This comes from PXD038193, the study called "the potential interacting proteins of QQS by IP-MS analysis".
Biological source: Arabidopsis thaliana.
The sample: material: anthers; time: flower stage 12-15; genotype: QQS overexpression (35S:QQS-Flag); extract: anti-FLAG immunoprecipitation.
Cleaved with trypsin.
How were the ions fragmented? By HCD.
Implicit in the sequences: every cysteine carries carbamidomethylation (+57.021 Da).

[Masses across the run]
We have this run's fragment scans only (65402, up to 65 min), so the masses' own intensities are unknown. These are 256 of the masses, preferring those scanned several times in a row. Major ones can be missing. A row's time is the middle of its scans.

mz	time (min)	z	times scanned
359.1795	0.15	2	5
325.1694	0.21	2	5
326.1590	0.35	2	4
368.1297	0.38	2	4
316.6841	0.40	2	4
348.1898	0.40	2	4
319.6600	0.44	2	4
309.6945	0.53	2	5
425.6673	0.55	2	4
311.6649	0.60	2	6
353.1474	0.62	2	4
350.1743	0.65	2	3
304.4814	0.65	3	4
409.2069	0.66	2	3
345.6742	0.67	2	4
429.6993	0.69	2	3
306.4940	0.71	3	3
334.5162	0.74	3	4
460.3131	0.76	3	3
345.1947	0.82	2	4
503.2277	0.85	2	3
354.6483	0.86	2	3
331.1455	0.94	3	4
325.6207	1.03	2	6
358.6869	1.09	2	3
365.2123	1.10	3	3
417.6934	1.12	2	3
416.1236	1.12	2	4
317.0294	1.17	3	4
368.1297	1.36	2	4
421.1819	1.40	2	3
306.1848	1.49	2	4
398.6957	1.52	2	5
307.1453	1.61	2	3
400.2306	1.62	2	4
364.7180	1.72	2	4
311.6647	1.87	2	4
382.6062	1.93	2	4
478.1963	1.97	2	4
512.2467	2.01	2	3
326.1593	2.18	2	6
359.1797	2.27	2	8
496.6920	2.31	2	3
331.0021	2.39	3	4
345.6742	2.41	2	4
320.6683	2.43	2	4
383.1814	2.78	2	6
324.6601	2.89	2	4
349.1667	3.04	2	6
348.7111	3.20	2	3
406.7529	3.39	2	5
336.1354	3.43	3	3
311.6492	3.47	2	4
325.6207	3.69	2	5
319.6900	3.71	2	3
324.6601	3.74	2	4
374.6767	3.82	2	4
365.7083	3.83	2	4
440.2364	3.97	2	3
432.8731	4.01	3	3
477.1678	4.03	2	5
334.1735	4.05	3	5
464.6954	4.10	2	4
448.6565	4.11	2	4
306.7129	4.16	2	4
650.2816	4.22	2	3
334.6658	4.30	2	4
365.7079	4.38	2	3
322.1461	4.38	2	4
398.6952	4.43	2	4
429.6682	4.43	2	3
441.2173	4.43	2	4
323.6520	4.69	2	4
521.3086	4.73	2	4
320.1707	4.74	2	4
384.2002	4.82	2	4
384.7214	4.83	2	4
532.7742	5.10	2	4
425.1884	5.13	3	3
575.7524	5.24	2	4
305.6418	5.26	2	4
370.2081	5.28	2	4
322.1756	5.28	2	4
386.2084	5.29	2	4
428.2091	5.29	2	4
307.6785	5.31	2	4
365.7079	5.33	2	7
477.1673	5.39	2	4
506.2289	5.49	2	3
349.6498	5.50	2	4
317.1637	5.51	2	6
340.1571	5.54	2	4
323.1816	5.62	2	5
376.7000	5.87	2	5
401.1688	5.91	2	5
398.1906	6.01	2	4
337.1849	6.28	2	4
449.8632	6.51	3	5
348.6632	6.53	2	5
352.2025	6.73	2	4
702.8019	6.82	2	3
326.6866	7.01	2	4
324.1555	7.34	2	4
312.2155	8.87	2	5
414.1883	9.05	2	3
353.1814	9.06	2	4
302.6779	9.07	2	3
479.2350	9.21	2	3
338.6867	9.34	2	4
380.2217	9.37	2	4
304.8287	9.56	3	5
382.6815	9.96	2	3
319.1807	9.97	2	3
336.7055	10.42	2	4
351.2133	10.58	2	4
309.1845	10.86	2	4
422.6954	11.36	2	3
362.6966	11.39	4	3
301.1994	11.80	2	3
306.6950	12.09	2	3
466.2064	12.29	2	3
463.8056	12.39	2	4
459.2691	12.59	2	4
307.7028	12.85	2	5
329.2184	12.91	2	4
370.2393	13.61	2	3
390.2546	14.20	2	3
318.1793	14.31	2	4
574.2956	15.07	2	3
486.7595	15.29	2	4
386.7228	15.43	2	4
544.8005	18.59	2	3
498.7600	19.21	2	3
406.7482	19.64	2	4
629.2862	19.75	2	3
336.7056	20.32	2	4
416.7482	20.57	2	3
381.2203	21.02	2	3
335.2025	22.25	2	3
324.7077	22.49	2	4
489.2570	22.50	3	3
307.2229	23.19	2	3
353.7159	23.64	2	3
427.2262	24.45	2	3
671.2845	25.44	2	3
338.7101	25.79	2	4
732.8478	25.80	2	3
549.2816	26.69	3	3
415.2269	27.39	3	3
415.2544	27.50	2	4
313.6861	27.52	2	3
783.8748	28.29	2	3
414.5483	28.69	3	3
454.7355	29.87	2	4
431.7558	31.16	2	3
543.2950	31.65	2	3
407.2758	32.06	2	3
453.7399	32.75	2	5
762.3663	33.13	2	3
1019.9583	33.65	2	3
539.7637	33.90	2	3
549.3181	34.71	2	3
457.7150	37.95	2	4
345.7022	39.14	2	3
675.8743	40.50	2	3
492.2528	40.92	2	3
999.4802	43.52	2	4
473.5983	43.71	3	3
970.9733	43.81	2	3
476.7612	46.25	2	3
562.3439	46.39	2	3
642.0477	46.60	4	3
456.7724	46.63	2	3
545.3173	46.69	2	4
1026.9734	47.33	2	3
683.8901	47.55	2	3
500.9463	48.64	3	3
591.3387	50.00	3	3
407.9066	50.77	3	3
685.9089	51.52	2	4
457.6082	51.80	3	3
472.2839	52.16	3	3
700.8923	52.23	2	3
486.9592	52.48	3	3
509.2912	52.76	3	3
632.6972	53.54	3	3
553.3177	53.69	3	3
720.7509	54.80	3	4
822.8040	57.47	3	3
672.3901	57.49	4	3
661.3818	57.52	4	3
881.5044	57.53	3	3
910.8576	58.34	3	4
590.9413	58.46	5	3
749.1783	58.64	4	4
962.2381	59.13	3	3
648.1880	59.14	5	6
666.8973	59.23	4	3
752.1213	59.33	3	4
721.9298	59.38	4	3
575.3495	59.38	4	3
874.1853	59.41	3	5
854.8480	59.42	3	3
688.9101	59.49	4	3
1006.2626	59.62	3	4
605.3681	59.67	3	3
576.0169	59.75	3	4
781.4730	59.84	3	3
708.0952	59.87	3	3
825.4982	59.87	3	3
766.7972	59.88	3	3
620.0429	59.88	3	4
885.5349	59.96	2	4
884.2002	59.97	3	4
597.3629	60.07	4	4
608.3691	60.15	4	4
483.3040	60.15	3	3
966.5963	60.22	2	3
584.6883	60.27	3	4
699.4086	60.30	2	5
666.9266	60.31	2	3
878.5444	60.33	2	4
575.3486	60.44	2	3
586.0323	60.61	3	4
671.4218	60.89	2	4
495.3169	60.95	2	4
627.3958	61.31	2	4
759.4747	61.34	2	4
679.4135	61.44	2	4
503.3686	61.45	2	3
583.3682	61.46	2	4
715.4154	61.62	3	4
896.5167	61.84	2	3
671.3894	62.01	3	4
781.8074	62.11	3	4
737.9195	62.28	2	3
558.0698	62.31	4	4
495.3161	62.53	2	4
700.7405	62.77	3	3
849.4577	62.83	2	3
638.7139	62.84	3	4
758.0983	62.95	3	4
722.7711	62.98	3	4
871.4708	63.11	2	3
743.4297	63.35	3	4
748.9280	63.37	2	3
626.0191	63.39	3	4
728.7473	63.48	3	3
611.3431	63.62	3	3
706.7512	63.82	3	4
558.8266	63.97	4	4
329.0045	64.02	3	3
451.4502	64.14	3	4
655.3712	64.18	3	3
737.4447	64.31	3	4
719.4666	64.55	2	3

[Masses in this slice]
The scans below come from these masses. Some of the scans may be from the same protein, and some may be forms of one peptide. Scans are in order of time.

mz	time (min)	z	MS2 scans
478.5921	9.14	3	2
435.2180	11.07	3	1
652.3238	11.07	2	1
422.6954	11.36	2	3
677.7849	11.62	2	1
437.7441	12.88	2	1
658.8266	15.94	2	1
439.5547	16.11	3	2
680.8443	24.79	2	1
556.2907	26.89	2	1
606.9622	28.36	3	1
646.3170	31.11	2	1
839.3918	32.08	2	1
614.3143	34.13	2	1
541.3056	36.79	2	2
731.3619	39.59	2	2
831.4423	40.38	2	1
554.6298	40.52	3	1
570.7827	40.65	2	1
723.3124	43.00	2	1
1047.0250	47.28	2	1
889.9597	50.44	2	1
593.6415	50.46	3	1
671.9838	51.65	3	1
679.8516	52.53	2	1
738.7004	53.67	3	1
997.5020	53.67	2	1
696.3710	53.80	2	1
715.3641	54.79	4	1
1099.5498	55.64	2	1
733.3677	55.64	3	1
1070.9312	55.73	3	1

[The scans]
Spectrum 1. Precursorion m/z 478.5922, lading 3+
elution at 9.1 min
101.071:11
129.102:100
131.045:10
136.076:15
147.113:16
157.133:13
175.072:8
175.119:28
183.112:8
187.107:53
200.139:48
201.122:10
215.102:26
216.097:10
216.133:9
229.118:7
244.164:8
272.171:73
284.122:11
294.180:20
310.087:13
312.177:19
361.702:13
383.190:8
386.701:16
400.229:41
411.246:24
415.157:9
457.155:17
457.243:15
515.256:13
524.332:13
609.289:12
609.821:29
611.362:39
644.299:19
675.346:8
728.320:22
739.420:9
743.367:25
Candidate sequences:
  SKPGEVVKPDSYK: 90%
Peaks accounted for: 129.102 y1-H2O | 136.076 Y immonium | 147.113 y1 | 216.133 b2 | 609.289 y5 | 609.821 y11²⁺

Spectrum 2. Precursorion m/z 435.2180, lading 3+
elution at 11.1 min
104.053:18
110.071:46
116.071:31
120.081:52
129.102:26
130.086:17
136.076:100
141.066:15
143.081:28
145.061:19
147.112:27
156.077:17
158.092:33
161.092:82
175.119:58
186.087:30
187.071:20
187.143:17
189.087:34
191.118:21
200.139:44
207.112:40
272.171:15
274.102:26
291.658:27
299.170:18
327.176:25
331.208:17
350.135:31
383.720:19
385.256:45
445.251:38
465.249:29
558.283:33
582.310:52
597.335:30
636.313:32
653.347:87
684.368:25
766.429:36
Candidate sequences:
  TSGEYLAHNGVR: 99%
Peaks accounted for: 110.071 H immonium | 136.076 Y immonium | 145.061 SG internal | 158.092 y1-NH3 | 161.092 a2 | 175.119 y1 | 187.071 GE internal | 189.087 b2 | 274.102 SGE internal | 291.658 y5²⁺ | 327.176 y6²⁺ | 331.208 y3 | 350.135 GEY internal | 383.720 y7²⁺ | 445.251 y4 | 465.249 y8²⁺ | 558.283 y10²⁺ | 582.310 y5 | 636.313 y6-NH3 | 653.347 y6 | 766.429 y7

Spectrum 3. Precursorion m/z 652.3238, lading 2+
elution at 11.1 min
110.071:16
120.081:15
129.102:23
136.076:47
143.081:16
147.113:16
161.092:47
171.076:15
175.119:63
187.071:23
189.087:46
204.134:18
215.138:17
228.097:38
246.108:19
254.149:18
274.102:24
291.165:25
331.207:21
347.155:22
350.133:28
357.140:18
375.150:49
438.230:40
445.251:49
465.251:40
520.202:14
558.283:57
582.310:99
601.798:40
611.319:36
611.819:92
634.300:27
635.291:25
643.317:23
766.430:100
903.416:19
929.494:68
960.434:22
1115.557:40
The same neutral mass as scan 2, in a different charge state and at about the same time. Shared peaks include that scan's b2, y1, y3, y4, y5, y7, y8²⁺ and y10²⁺.
Candidate sequences:
  TSGEYLAHNGVR: 99%
Peaks accounted for: 110.071 H immonium | 136.076 Y immonium | 161.092 a2 | 171.076 b2-H2O | 175.119 y1 | 187.071 GE internal | 189.087 b2 | 228.097 b3-H2O | 246.108 b3 | 274.102 SGE internal | 331.207 y3 | 347.155 a4 | 350.133 GEY internal | 357.140 b4-H2O | 375.150 b4 | 445.251 y4 | 465.251 y8²⁺ | 520.202 b5-H2O | 558.283 y10²⁺ | 582.310 y5 | 601.798 y11²⁺ | 643.317 parent-H2O²⁺ | 766.430 y7 | 929.494 y8 | 1115.557 y10

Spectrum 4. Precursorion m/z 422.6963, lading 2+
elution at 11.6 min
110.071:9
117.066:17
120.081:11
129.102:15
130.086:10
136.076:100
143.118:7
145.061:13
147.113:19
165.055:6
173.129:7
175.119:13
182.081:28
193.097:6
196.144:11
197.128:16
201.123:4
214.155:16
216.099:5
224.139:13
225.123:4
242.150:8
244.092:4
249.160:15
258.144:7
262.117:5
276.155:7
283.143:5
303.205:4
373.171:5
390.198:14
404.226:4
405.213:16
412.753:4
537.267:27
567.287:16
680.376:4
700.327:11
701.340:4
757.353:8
Candidate sequences:
  SGYFNEK: 99%
Peaks accounted for: 117.066 a2 | 120.081 F immonium | 129.102 y1-H2O | 130.086 y1-NH3 | 136.076 Y immonium | 145.061 b2 | 147.113 y1 | 216.099 NE-CO internal | 244.092 NE internal | 258.144 y2-H2O | 262.117 FN internal | 276.155 y2 | 373.171 y3-NH3 | 390.198 y3 | 537.267 y4 | 700.327 y5 | 757.353 y6

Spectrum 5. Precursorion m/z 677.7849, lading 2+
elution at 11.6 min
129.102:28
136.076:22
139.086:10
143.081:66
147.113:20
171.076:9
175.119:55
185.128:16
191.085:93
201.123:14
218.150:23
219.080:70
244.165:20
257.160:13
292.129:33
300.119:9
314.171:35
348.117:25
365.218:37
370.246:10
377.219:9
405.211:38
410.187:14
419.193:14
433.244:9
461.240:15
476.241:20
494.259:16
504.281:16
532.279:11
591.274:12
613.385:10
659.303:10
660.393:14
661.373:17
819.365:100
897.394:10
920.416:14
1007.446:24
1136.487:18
Candidate sequences:
  SMESTPMDASGNK: 99%
Peaks accounted for: 129.102 y1-H2O | 147.113 y1 | 191.085 a2 | 219.080 b2 | 405.211 y4 | 410.187 y8²⁺ | 476.241 y5 | 591.274 y6 | 819.365 y8 | 920.416 y9 | 1007.446 y10 | 1136.487 y11

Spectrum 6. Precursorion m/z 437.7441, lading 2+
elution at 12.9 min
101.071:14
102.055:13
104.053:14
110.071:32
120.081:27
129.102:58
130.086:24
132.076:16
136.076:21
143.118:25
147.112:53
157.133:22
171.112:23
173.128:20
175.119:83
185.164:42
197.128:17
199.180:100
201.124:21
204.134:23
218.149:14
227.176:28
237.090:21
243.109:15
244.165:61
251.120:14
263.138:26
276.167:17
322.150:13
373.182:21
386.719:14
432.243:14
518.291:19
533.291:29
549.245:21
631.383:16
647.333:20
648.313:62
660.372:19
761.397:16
Candidate sequences:
  LLVNCAGK: 99%
Peaks accounted for: 129.102 y1-H2O | 130.086 y1-NH3 | 147.112 y1 | 199.180 a2 | 204.134 y2 | 227.176 b2 | 549.245 y5 | 648.313 y6 | 761.397 y7

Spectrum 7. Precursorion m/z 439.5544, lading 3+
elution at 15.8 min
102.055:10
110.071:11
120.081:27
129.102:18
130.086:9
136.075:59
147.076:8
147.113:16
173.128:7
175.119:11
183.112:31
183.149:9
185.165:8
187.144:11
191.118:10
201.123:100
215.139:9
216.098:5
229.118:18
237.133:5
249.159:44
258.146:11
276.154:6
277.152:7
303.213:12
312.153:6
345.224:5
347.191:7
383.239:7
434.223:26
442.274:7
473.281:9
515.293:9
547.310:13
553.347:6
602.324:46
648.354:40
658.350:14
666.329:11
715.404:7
Candidate sequences:
  EVNEEYAVHVK: 90%
Peaks accounted for: 102.055 a1 | 110.071 H immonium | 129.102 y1-H2O | 130.086 y1-NH3 | 136.075 Y immonium | 147.113 y1 | 201.123 a2 | 229.118 b2 | 383.239 y3 | 553.347 y5

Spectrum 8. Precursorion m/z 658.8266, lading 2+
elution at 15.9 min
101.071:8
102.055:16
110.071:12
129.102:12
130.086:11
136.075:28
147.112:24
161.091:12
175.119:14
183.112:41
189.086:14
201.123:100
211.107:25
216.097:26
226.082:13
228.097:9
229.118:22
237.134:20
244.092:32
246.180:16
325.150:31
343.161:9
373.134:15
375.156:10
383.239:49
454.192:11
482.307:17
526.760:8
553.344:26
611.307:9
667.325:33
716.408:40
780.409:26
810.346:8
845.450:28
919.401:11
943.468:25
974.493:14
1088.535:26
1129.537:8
The same neutral mass as scan 7, in a different charge state and at about the same time. The peaks in common include scan 7's b2, y1, y3 and y5.
Candidate sequences:
  EVNEEYAVHVK: 99%
Peaks accounted for: 102.055 a1 | 110.071 H immonium | 129.102 y1-H2O | 130.086 y1-NH3 | 136.075 Y immonium | 147.112 y1 | 201.123 a2 | 211.107 b2-H2O | 216.097 NE-CO internal | 226.082 NE-H2O internal | 229.118 b2 | 237.134 VH internal | 244.092 NE internal | 246.180 y2 | 325.150 b3-H2O | 343.161 b3 | 373.134 NEE internal | 383.239 y3 | 454.192 b4-H2O | 482.307 y4 | 553.344 y5 | 716.408 y6 | 845.450 y7 | 974.493 y8 | 1088.535 y9

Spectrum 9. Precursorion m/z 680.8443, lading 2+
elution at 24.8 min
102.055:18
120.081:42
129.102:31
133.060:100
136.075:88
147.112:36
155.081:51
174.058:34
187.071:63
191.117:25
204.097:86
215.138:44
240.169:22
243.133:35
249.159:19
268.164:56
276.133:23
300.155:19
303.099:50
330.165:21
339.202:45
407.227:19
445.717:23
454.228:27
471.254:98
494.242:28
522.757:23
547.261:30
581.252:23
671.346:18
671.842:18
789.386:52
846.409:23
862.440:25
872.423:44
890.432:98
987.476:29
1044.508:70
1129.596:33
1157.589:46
Candidate sequences:
  FRQDIETPGLAN: 99%
Peaks accounted for: 102.055 E immonium | 120.081 F immonium | 133.060 y1 | 155.081 PG internal | 187.071 y2-NH3 | 204.097 y2 | 215.138 IE-CO internal | 243.133 IE internal | 268.164 PGL internal | 300.155 y3-NH3 | 339.202 PGLA internal | 445.717 b7²⁺ | 454.228 y5-NH3 | 471.254 y5 | 494.242 b8²⁺ | 522.757 b9²⁺ | 547.261 b4 | 671.842 parent-H2O²⁺ | 789.386 b6 | 862.440 a7 | 872.423 b7-H2O | 890.432 b7 | 987.476 b8 | 1044.508 b9 | 1129.596 a10 | 1157.589 b10

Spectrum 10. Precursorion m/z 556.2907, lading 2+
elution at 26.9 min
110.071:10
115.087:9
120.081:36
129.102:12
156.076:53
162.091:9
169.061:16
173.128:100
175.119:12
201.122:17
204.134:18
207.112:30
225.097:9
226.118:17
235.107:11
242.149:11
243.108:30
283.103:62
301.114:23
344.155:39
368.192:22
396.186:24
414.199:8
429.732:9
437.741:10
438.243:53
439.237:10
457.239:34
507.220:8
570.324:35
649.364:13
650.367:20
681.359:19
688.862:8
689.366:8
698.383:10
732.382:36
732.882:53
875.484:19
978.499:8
Candidate sequences:
  EGNLQILTSH: 99%
Peaks accounted for: 110.071 H immonium | 156.076 y1 | 169.061 b2-H2O | 225.097 y2-H2O | 242.149 LQ internal | 243.108 y2 | 283.103 b3-H2O | 301.114 b3 | 344.155 y3 | 396.186 b4-H2O | 414.199 b4 | 457.239 y4 | 570.324 y5 | 681.359 y6-NH3 | 698.383 y6

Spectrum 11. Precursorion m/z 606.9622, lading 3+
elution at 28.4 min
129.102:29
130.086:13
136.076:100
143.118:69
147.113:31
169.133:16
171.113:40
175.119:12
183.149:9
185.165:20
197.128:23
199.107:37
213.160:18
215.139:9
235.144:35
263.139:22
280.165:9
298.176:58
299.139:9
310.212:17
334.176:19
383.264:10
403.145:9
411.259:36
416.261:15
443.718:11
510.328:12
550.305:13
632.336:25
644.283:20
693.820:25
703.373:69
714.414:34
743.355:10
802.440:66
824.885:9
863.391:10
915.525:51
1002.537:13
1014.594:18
Candidate sequences:
  GIYVVTADHGNAEDMVK: 90%
Peaks accounted for: 129.102 y1-H2O | 130.086 y1-NH3 | 136.076 Y immonium | 143.118 a2 | 147.113 y1 | 171.113 b2 | 334.176 b3 | 644.283 y12²⁺ | 693.820 y13²⁺ | 743.355 y14²⁺ | 824.885 y15²⁺ | 863.391 y8
Probably mixed in: TPVLVATDVAAR, charge 2, m/z 606.85; its peaks: 175.119 y1 | 199.107 b2 | 298.176 b3 | 411.259 b4 | 416.261 y4 | 510.328 b5 | 632.336 y6 | 703.373 y7 | 802.440 y8 | 915.525 y9 | 1014.594 y10

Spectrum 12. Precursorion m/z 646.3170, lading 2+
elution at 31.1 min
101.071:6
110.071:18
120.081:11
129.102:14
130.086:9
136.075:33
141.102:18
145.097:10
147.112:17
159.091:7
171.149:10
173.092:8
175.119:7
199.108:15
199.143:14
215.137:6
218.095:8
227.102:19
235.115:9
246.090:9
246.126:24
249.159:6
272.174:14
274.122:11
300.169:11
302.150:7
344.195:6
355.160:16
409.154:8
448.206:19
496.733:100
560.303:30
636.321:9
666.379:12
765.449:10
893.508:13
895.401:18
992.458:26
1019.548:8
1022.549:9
Candidate sequences:
  IWPPSCVNYR: 55%
  another sequence or form: 45%
Peaks accounted for: 136.075 Y immonium | 159.091 W immonium | 175.119 y1 | 272.174 a2 | 300.169 b2 | 448.206 y7²⁺ | 496.733 y8²⁺ | 895.401 y7 | 992.458 y8
Probably mixed in: ATPEQVAAYTLK, charge 2, m/z 646.35; its peaks: 147.112 y1 | 173.092 b2 | 666.379 y6 | 765.449 y7 | 893.508 y8 | 1022.549 y9

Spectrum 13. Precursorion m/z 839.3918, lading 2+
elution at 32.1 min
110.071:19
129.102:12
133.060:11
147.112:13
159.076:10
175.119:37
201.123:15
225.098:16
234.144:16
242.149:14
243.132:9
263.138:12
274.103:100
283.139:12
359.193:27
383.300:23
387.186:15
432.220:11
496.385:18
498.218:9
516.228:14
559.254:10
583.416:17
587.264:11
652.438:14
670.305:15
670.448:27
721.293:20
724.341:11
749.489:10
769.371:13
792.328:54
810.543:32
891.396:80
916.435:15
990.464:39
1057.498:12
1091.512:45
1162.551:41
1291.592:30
Candidate sequences:
  TGDIEATVVACEAADR: 99%
Peaks accounted for: 159.076 b2 | 175.119 y1 | 201.123 TV internal | 243.132 IE internal | 274.103 b3 | 359.193 a4 | 387.186 b4 | 432.220 y4 | 498.218 b5-H2O | 516.228 b5 | 587.264 b6 | 670.305 b7-H2O | 721.293 y6 | 769.371 b8-H2O | 792.328 y7 | 891.396 y8 | 990.464 y9 | 1091.512 y10 | 1162.551 y11 | 1291.592 y12

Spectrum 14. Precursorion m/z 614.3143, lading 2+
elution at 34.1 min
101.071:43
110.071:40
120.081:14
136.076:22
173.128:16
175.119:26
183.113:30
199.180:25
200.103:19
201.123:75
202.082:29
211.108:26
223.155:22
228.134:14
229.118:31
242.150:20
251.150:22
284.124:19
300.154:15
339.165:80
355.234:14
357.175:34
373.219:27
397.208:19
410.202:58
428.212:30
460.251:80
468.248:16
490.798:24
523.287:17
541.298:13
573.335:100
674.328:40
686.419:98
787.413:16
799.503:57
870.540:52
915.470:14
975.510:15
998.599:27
Candidate sequences: unassigned

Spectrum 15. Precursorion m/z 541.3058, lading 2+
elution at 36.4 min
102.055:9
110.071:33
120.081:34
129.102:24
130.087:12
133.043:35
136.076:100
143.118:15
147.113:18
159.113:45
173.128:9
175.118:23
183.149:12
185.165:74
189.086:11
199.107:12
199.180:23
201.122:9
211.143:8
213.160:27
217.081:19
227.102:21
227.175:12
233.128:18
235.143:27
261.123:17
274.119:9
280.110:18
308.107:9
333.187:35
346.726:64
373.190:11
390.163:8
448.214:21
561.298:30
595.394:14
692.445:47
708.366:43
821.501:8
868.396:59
Candidate sequences:
  YPEPPLLPR: 95%
Peaks accounted for: 102.055 E immonium | 136.076 Y immonium | 175.118 y1 | 233.128 a2 | 261.123 b2 | 346.726 y6²⁺ | 390.163 b3 | 595.394 y5 | 692.445 y6
Probably mixed in: VLCFLDTGR, charge 2, m/z 540.78; its peaks: 213.160 b2 | 333.187 y3 | 373.190 b3 | 448.214 y4 | 561.298 y5 | 708.366 y6 | 868.396 y7

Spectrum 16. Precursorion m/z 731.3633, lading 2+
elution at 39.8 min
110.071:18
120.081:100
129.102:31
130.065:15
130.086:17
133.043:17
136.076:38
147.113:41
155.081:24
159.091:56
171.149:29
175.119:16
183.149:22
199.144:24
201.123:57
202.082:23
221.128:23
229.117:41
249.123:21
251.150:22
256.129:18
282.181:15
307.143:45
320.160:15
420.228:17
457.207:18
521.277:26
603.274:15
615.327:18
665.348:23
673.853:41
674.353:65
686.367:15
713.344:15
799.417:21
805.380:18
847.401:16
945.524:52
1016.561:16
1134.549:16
Candidate sequences:
  EVVSSLSYMYGVK: 90%
Peaks accounted for: 129.102 y1-H2O | 130.086 y1-NH3 | 136.076 Y immonium | 147.113 y1 | 201.123 a2 | 229.117 b2 | 320.160 YGV internal | 847.401 y7 | 1134.549 y10

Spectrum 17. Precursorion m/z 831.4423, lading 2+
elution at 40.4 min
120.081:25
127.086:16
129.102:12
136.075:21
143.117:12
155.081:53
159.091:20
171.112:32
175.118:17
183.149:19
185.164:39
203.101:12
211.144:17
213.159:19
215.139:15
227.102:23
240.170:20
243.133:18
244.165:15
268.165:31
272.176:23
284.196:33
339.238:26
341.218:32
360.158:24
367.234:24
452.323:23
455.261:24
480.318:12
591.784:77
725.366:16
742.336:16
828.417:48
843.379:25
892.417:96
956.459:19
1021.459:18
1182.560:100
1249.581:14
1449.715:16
Candidate sequences:
  IVGPLPELTGDDNPPK: 99%
Peaks accounted for: 129.102 y1-H2O | 185.164 a2 | 213.159 b2 | 244.165 y2 | 268.165 GPL internal | 339.238 a4 | 341.218 y3 | 367.234 b4 | 452.323 a5 | 455.261 y4 | 480.318 b5 | 591.784 y11²⁺ | 725.366 y14²⁺ | 742.336 y7 | 843.379 y8 | 956.459 y9 | 1182.560 y11 | 1449.715 y14

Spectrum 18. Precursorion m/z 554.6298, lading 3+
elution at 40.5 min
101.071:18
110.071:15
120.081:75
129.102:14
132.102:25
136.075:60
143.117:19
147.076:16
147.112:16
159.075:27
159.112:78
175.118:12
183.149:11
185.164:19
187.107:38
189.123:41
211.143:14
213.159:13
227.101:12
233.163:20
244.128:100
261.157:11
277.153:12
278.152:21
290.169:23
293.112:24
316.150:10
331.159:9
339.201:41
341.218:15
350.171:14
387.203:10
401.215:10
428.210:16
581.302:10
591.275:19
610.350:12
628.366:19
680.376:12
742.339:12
The same neutral mass as scan 17, at another charge and at about the same time. Shared peaks include scan 17's b2, y3 and y7.
Candidate sequences:
  IVGPLPELTGDDNPPK: 90%
Peaks accounted for: 129.102 y1-H2O | 147.112 y1 | 185.164 a2 | 213.159 b2 | 341.218 y3 | 742.339 y7

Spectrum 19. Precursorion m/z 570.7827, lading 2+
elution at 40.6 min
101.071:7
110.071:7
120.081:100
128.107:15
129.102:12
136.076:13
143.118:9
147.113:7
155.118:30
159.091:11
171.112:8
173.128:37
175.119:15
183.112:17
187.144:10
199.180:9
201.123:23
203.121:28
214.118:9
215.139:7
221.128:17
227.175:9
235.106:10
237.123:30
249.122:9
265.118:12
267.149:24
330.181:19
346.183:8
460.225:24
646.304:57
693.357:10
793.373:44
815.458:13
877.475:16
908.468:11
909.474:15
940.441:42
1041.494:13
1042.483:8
Candidate sequences:
  VTFFWNGNR: 99%
Peaks accounted for: 120.081 F immonium | 159.091 W immonium | 173.128 a2 | 175.119 y1 | 183.112 b2-H2O | 201.123 b2 | 221.128 TF-CO internal | 249.122 TF internal | 330.181 b3-H2O | 346.183 y3 | 460.225 y4 | 646.304 y5 | 793.373 y6 | 940.441 y7 | 1041.494 y8

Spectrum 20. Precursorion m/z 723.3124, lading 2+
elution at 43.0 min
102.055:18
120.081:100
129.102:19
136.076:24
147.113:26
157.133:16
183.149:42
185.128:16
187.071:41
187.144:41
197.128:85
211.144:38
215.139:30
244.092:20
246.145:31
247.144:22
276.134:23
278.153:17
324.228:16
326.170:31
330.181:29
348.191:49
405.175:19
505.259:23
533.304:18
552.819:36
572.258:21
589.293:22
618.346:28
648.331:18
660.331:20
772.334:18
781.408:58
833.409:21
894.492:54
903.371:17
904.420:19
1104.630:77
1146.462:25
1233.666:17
Candidate sequences:
  EGLGGEMAEYMMK: 99%
Peaks accounted for: 102.055 a1 | 129.102 y1-H2O | 136.076 Y immonium | 147.113 y1 | 187.071 b2 | 278.153 y2 | 572.258 y4 | 772.334 y6 | 903.371 y7 | 1146.462 y10

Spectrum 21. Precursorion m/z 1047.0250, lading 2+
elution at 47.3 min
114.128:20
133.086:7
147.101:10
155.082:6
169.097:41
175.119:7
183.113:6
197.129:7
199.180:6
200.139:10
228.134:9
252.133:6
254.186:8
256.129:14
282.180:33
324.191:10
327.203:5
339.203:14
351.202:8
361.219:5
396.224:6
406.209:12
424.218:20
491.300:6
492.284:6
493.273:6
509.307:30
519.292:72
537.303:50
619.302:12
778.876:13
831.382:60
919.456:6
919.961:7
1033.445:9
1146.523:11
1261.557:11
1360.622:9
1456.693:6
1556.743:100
Candidate sequences:
  GPTPAIPVVDLSDPDEESVR: 99%
Peaks accounted for: 155.082 b2 | 169.097 PA internal | 175.119 y1 | 197.129 PV internal | 228.134 a3 | 256.129 b3 | 282.180 PAI internal | 361.219 y3 | 396.224 a5 | 406.209 b5-H2O | 424.218 b5 | 509.307 a6 | 519.292 b6-H2O | 537.303 b6 | 619.302 y5 | 778.876 y14²⁺ | 831.382 y7 | 919.456 y17²⁺ | 919.961 y17²⁺ isotope | 1033.445 y9 | 1146.523 y10 | 1261.557 y11 | 1360.622 y12 | 1556.743 y14

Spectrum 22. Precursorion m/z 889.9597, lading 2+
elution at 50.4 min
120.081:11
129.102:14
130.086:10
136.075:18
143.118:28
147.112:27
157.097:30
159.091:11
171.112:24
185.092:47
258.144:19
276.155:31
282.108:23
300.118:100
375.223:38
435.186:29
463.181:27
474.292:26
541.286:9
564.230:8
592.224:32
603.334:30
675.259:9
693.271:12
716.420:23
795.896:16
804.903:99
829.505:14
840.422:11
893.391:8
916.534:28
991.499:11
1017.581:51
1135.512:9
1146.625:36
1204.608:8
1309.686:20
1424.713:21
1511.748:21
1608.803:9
Candidate sequences:
  VAPSDYETSLIEVVEK: 99%
Peaks accounted for: 129.102 y1-H2O | 130.086 y1-NH3 | 136.075 Y immonium | 143.118 a2 | 147.112 y1 | 157.097 PS-CO internal | 171.112 b2 | 185.092 PS internal | 258.144 y2-H2O | 276.155 y2 | 282.108 PSD-H2O internal | 300.118 PSD internal | 375.223 y3 | 463.181 PSDY internal | 474.292 y4 | 592.224 PSDYE internal | 603.334 y5 | 693.271 PSDYET internal | 716.420 y6 | 795.896 y14-H2O²⁺ | 804.903 y14²⁺ | 829.505 y7 | 840.422 y15²⁺ | 916.534 y8 | 1017.581 y9 | 1146.625 y10 | 1309.686 y11 | 1424.713 y12 | 1511.748 y13 | 1608.803 y14

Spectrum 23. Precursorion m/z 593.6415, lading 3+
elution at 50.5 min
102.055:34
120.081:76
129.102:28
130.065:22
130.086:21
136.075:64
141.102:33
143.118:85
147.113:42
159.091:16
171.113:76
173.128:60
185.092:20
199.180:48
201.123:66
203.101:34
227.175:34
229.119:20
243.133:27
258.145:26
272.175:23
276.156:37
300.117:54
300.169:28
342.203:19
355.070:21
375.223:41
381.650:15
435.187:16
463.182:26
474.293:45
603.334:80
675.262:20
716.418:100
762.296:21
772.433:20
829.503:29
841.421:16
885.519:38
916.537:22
Same neutral mass as scan 22, in a different charge state and at about the same time. Shared peaks include scan 22's y1, y2, y3, y4, y5, y6, y7 and y8.
Candidate sequences:
  VAPSDYETSLIEVVEK: 99%
Peaks accounted for: 102.055 E immonium | 129.102 y1-H2O | 130.086 y1-NH3 | 136.075 Y immonium | 143.118 a2 | 147.113 y1 | 171.113 b2 | 173.128 SL-CO internal | 185.092 PS internal | 199.180 LI-CO internal | 201.123 SL internal | 227.175 LI internal | 229.119 EV internal | 243.133 IE internal | 258.145 y2-H2O | 276.156 y2 | 300.117 PSD internal | 342.203 IEV internal | 375.223 y3 | 463.182 PSDY internal | 474.293 y4 | 603.334 y5 | 716.418 y6 | 829.503 y7 | 916.537 y8

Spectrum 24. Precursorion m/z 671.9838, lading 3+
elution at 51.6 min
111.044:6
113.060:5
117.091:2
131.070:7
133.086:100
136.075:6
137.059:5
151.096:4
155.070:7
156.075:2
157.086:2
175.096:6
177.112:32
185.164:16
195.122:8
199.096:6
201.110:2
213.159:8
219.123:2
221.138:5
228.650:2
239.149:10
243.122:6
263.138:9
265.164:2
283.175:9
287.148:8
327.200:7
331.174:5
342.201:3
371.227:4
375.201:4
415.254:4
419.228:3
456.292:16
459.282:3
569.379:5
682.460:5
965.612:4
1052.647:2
Candidate sequences: unidentified

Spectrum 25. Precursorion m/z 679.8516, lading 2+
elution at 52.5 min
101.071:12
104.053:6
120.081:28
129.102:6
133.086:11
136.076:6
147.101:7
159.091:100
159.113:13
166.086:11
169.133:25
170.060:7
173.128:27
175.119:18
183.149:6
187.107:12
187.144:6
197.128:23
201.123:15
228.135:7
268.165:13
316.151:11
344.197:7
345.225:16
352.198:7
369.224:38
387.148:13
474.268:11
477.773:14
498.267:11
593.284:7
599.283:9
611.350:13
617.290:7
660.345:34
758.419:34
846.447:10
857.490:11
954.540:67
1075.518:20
Candidate sequences:
  MSWPVFLEPPR: 99%
Peaks accounted for: 104.053 M immonium | 120.081 F immonium | 159.091 W immonium | 169.133 PV-CO internal | 175.119 y1 | 197.128 PV internal | 344.197 PVF internal | 352.198 y3-NH3 | 369.224 y3 | 387.148 b3-H2O | 477.773 y8²⁺ | 498.267 y4 | 611.350 y5 | 758.419 y6 | 857.490 y7 | 954.540 y8

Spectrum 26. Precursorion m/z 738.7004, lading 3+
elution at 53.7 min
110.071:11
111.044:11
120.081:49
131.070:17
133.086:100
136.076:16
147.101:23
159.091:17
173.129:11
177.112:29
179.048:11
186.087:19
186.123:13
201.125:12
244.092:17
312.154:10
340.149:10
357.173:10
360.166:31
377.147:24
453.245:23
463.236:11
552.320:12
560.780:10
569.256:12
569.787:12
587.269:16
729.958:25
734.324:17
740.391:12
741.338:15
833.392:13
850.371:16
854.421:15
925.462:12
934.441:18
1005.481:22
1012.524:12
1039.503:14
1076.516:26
Candidate sequences:
  QDIETPGLANVAATVM(+15.99)NLHGF: 98%
Peaks accounted for: 110.071 H immonium | 120.081 F immonium | 173.129 TV-CO internal | 186.087 AN internal | 201.125 TV internal | 244.092 b2 | 340.149 b3-NH3 | 357.173 b3 | 360.166 y3 | 453.245 PGLAN internal | 569.256 b5-H2O | 587.269 b5 | 734.324 y6 | 741.338 b7 | 833.392 y7 | 854.421 b8 | 925.462 b9 | 934.441 y8 | 1005.481 y9 | 1012.524 y10-CH4SO | 1039.503 b10 | 1076.516 y10

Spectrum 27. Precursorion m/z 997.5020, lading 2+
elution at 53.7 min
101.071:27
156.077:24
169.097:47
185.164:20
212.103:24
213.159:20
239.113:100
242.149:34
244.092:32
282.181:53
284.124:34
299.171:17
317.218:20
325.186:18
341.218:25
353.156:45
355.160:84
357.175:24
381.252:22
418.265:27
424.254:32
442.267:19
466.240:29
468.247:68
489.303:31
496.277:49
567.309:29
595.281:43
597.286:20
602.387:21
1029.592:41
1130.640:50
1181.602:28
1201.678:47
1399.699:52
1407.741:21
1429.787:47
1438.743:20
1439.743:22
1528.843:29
Candidate sequences:
  THNLEPYFESFINNLR: 25%
  QDIETPGLANVAATVMNLH: 5%
  another sequence or form: 70%
Peaks accounted for (top candidate): 239.113 b2 | 353.156 b3 | 466.240 b4 | 595.281 b5 | 1399.699 y11

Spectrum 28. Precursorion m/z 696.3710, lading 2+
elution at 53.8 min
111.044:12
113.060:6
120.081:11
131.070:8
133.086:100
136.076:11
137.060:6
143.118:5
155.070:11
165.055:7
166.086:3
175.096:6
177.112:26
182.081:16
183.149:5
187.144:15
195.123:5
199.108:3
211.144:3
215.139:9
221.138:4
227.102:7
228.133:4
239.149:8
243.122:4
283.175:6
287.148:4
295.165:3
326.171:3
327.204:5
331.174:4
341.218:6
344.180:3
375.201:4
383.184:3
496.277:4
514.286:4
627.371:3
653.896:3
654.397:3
Candidate sequences:
  TILDAIEQVGGIY: 85%
  another sequence or form: 15%
Peaks accounted for: 136.076 Y immonium | 182.081 y1 | 187.144 a2 | 215.139 b2 | 295.165 y2 | 496.277 b5-H2O | 514.286 b5 | 627.371 b6

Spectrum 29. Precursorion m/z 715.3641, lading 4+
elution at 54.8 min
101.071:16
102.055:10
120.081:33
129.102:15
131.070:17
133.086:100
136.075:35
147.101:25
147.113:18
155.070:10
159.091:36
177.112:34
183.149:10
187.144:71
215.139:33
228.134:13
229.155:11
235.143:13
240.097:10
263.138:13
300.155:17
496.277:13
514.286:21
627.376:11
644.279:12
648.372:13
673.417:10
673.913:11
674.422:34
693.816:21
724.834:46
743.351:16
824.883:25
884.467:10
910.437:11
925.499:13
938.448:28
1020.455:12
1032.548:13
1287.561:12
Relative to scan 11, the neutral mass is about 1039.56 Da heavier. Shared peaks include scan 11's y1, y12²⁺, y13²⁺, y14²⁺ and y15²⁺.
Candidate sequences:
  TILDAIEQVGGIYVVTADHGNAEDMVK: 90%
Peaks accounted for: 101.071 Q immonium | 102.055 E immonium | 129.102 y1-H2O | 136.075 Y immonium | 147.113 y1 | 187.144 a2 | 215.139 b2 | 228.134 GGI internal | 229.155 y2-NH3 | 300.155 LDA internal | 496.277 b5-H2O | 514.286 b5 | 627.376 b6 | 644.279 y12²⁺ | 693.816 y13²⁺ | 743.351 y14²⁺ | 824.883 y15²⁺ | 884.467 b8 | 938.448 y18²⁺ | 1287.561 y12

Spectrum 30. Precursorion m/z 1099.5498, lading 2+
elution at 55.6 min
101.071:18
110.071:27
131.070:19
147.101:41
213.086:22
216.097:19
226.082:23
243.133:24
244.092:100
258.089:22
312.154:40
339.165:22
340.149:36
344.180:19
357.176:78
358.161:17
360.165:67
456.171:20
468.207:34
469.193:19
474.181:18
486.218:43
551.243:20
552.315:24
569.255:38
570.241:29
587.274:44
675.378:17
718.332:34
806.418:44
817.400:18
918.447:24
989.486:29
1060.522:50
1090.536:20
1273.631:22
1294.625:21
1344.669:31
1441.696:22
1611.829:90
Against scan 26, this peptide measures about 15.99 Da lighter. Shared peaks include scan 26's b2, b3 and y3. Moved by the same mass: scan 26's y6 to 718.332, y7 to 817.400, y8 to 918.447, y9 to 989.486, y10 to 1060.522.
Candidate sequences:
  QDIETPGLANVAATVMNLHGF: 99%
Peaks accounted for: 101.071 a1 | 110.071 H immonium | 216.097 a2 | 226.082 b2-H2O | 243.133 IE internal | 244.092 b2 | 339.165 b3-H2O | 340.149 b3-NH3 | 344.180 IET internal | 357.176 b3 | 358.161 DIE internal | 360.165 y3 | 468.207 b4-H2O | 469.193 b4-NH3 | 486.218 b4 | 552.315 PGLANV internal | 569.255 b5-H2O | 570.241 b5-NH3 | 718.332 y6 | 806.418 y16²⁺ | 817.400 y7 | 918.447 y8 | 989.486 y9 | 1060.522 y10 | 1090.536 parent-H2O²⁺ | 1273.631 y12 | 1344.669 y13

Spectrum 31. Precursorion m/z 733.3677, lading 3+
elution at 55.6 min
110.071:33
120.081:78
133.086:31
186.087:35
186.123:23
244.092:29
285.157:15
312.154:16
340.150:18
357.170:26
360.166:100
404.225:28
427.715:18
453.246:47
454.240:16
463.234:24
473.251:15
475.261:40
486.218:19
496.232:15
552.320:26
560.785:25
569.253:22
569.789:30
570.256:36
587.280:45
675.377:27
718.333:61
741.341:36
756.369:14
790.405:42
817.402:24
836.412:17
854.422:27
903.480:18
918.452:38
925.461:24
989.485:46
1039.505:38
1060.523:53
Same neutral mass as scan 30, at another charge and at about the same time. Shared peaks include that scan's b2, b4, y3, y6, y7, y8, y9 and y10.
Candidate sequences:
  QDIETPGLANVAATVMNLHGF: 99%
Peaks accounted for: 110.071 H immonium | 120.081 F immonium | 186.087 AN internal | 244.092 b2 | 285.157 ANV internal | 340.150 b3-NH3 | 360.166 y3 | 453.246 PGLAN internal | 473.251 y4 | 486.218 b4 | 496.232 MNLH internal | 569.253 b5-H2O | 718.333 y6 | 741.341 b7 | 817.402 y7 | 836.412 b8-H2O | 854.422 b8 | 918.452 y8 | 925.461 b9 | 989.485 y9 | 1039.505 b10 | 1060.523 y10

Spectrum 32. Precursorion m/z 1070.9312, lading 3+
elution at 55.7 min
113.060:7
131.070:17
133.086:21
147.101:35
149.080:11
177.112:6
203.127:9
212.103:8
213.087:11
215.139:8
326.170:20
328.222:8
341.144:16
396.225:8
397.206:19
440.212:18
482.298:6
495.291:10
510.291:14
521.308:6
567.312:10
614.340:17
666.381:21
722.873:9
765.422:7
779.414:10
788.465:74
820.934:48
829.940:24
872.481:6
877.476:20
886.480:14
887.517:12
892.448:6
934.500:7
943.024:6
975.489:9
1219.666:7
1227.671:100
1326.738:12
Candidate sequences:
  PDLALGVPAHTDLSGITLLVPNEVPGLQVFK: 90%
Peaks accounted for: 212.103 PN internal | 213.087 b2 | 215.139 IT internal | 326.170 b3 | 328.222 ITL internal | 341.144 PNE internal | 396.225 PGLQ internal | 397.206 b4 | 440.212 VPNE internal | 482.298 a5 | 495.291 PGLQV internal | 510.291 b5 | 521.308 y4 | 567.312 b6 | 614.340 y11²⁺ | 666.381 b7 | 722.873 b15²⁺ | 779.414 b16²⁺ | 788.465 y7 | 820.934 b17-H2O²⁺ | 829.940 b17²⁺ | 877.476 b18-H2O²⁺ | 886.480 b18²⁺ | 943.024 b19²⁺ | 1227.671 y11 | 1326.738 y12

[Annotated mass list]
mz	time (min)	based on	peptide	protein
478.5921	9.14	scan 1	SKPGEVVKPDSYK	ATJ2
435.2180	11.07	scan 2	TSGEYLAHNGVR	PGM2
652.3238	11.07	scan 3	TSGEYLAHNGVR	PGM2
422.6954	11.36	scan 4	SGYFNEK	PGM2 (or a close relative)
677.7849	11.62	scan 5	SMESTPMDASGNK	PFK7
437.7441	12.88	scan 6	LLVNCAGK	GSTZ1
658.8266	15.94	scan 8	EVNEEYAVHVK	FLS1
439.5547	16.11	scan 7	EVNEEYAVHVK	FLS1
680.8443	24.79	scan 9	FRQDIETPGLAN	PGM2
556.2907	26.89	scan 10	EGNLQILTSH	PGM2
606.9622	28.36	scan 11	GIYVVTADHGNAEDMVK	PGM2 (or a close relative)
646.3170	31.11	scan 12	IWPPSCVNYR (uncertain)	FLS1, if the peptide is right
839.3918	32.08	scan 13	TGDIEATVVACEAADR	PGM2
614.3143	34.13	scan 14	unassigned	-
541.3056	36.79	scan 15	YPEPPLLPR	GSTZ1
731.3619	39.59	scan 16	EVVSSLSYMYGVK	PFK7
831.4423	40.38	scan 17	IVGPLPELTGDDNPPK	FLS1
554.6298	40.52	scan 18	IVGPLPELTGDDNPPK	FLS1
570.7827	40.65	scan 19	VTFFWNGNR	PGM2 (or a close relative)
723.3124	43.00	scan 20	EGLGGEMAEYMMK	FLS1
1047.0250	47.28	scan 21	GPTPAIPVVDLSDPDEESVR	FLS1
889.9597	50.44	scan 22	VAPSDYETSLIEVVEK	PGM2
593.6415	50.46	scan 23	VAPSDYETSLIEVVEK	PGM2
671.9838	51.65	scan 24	unassigned	-
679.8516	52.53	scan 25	MSWPVFLEPPR	FLS1
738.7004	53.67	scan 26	QDIETPGLANVAATVM(+15.99)NLHGF	PGM2
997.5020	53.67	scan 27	THNLEPYFESFINNLR (only a guess)	KRT1 of Homo sapiens (or a close relative), a contaminant, if the peptide is right
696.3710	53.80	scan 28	TILDAIEQVGGIY	PGM2
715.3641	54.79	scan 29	TILDAIEQVGGIYVVTADHGNAEDMVK	PGM2
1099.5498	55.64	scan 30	QDIETPGLANVAATVMNLHGF	PGM2
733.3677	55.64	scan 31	QDIETPGLANVAATVMNLHGF	PGM2
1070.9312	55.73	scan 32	PDLALGVPAHTDLSGITLLVPNEVPGLQVFK	FLS1

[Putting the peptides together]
- Scans 2, 3, 4, 9, 10, 11, 13, 19, 22, 23, 26, 28, 29, 30 and 31: 11 peptides of Probable 2,3-bisphosphoglycerate-independent phosphoglycerate mutase 2 (PGM2, Q9M9K1). These scans cover residues 342-353, 366-381, 436-451, 455-481, 493-502 and 522-560 of its 560 residues. 3 of the peptides could also come from a close relative.
- Scans 5 and 16: 2 peptides of ATP-dependent 6-phosphofructokinase 7 (PFK7, Q9C5J7). These scans cover residues 112-124 and 329-341 of its 485 residues.
- Scans 6 and 15: 2 peptides of Glutathione S-transferase Z1 (GSTZ1, Q9ZVQ3). These scans cover residues 84-92 and 150-157 of its 221 residues.
- Scans 7, 8, 17, 18, 20, 21, 25 and 32: 6 peptides of Flavonol synthase/flavanone 3-hydroxylase (FLS1, Q96330). These scans cover residues 38-57, 157-167, 190-202, 212-242, 288-298 and 301-316 of its 336 residues. Scan 12 may belong here too.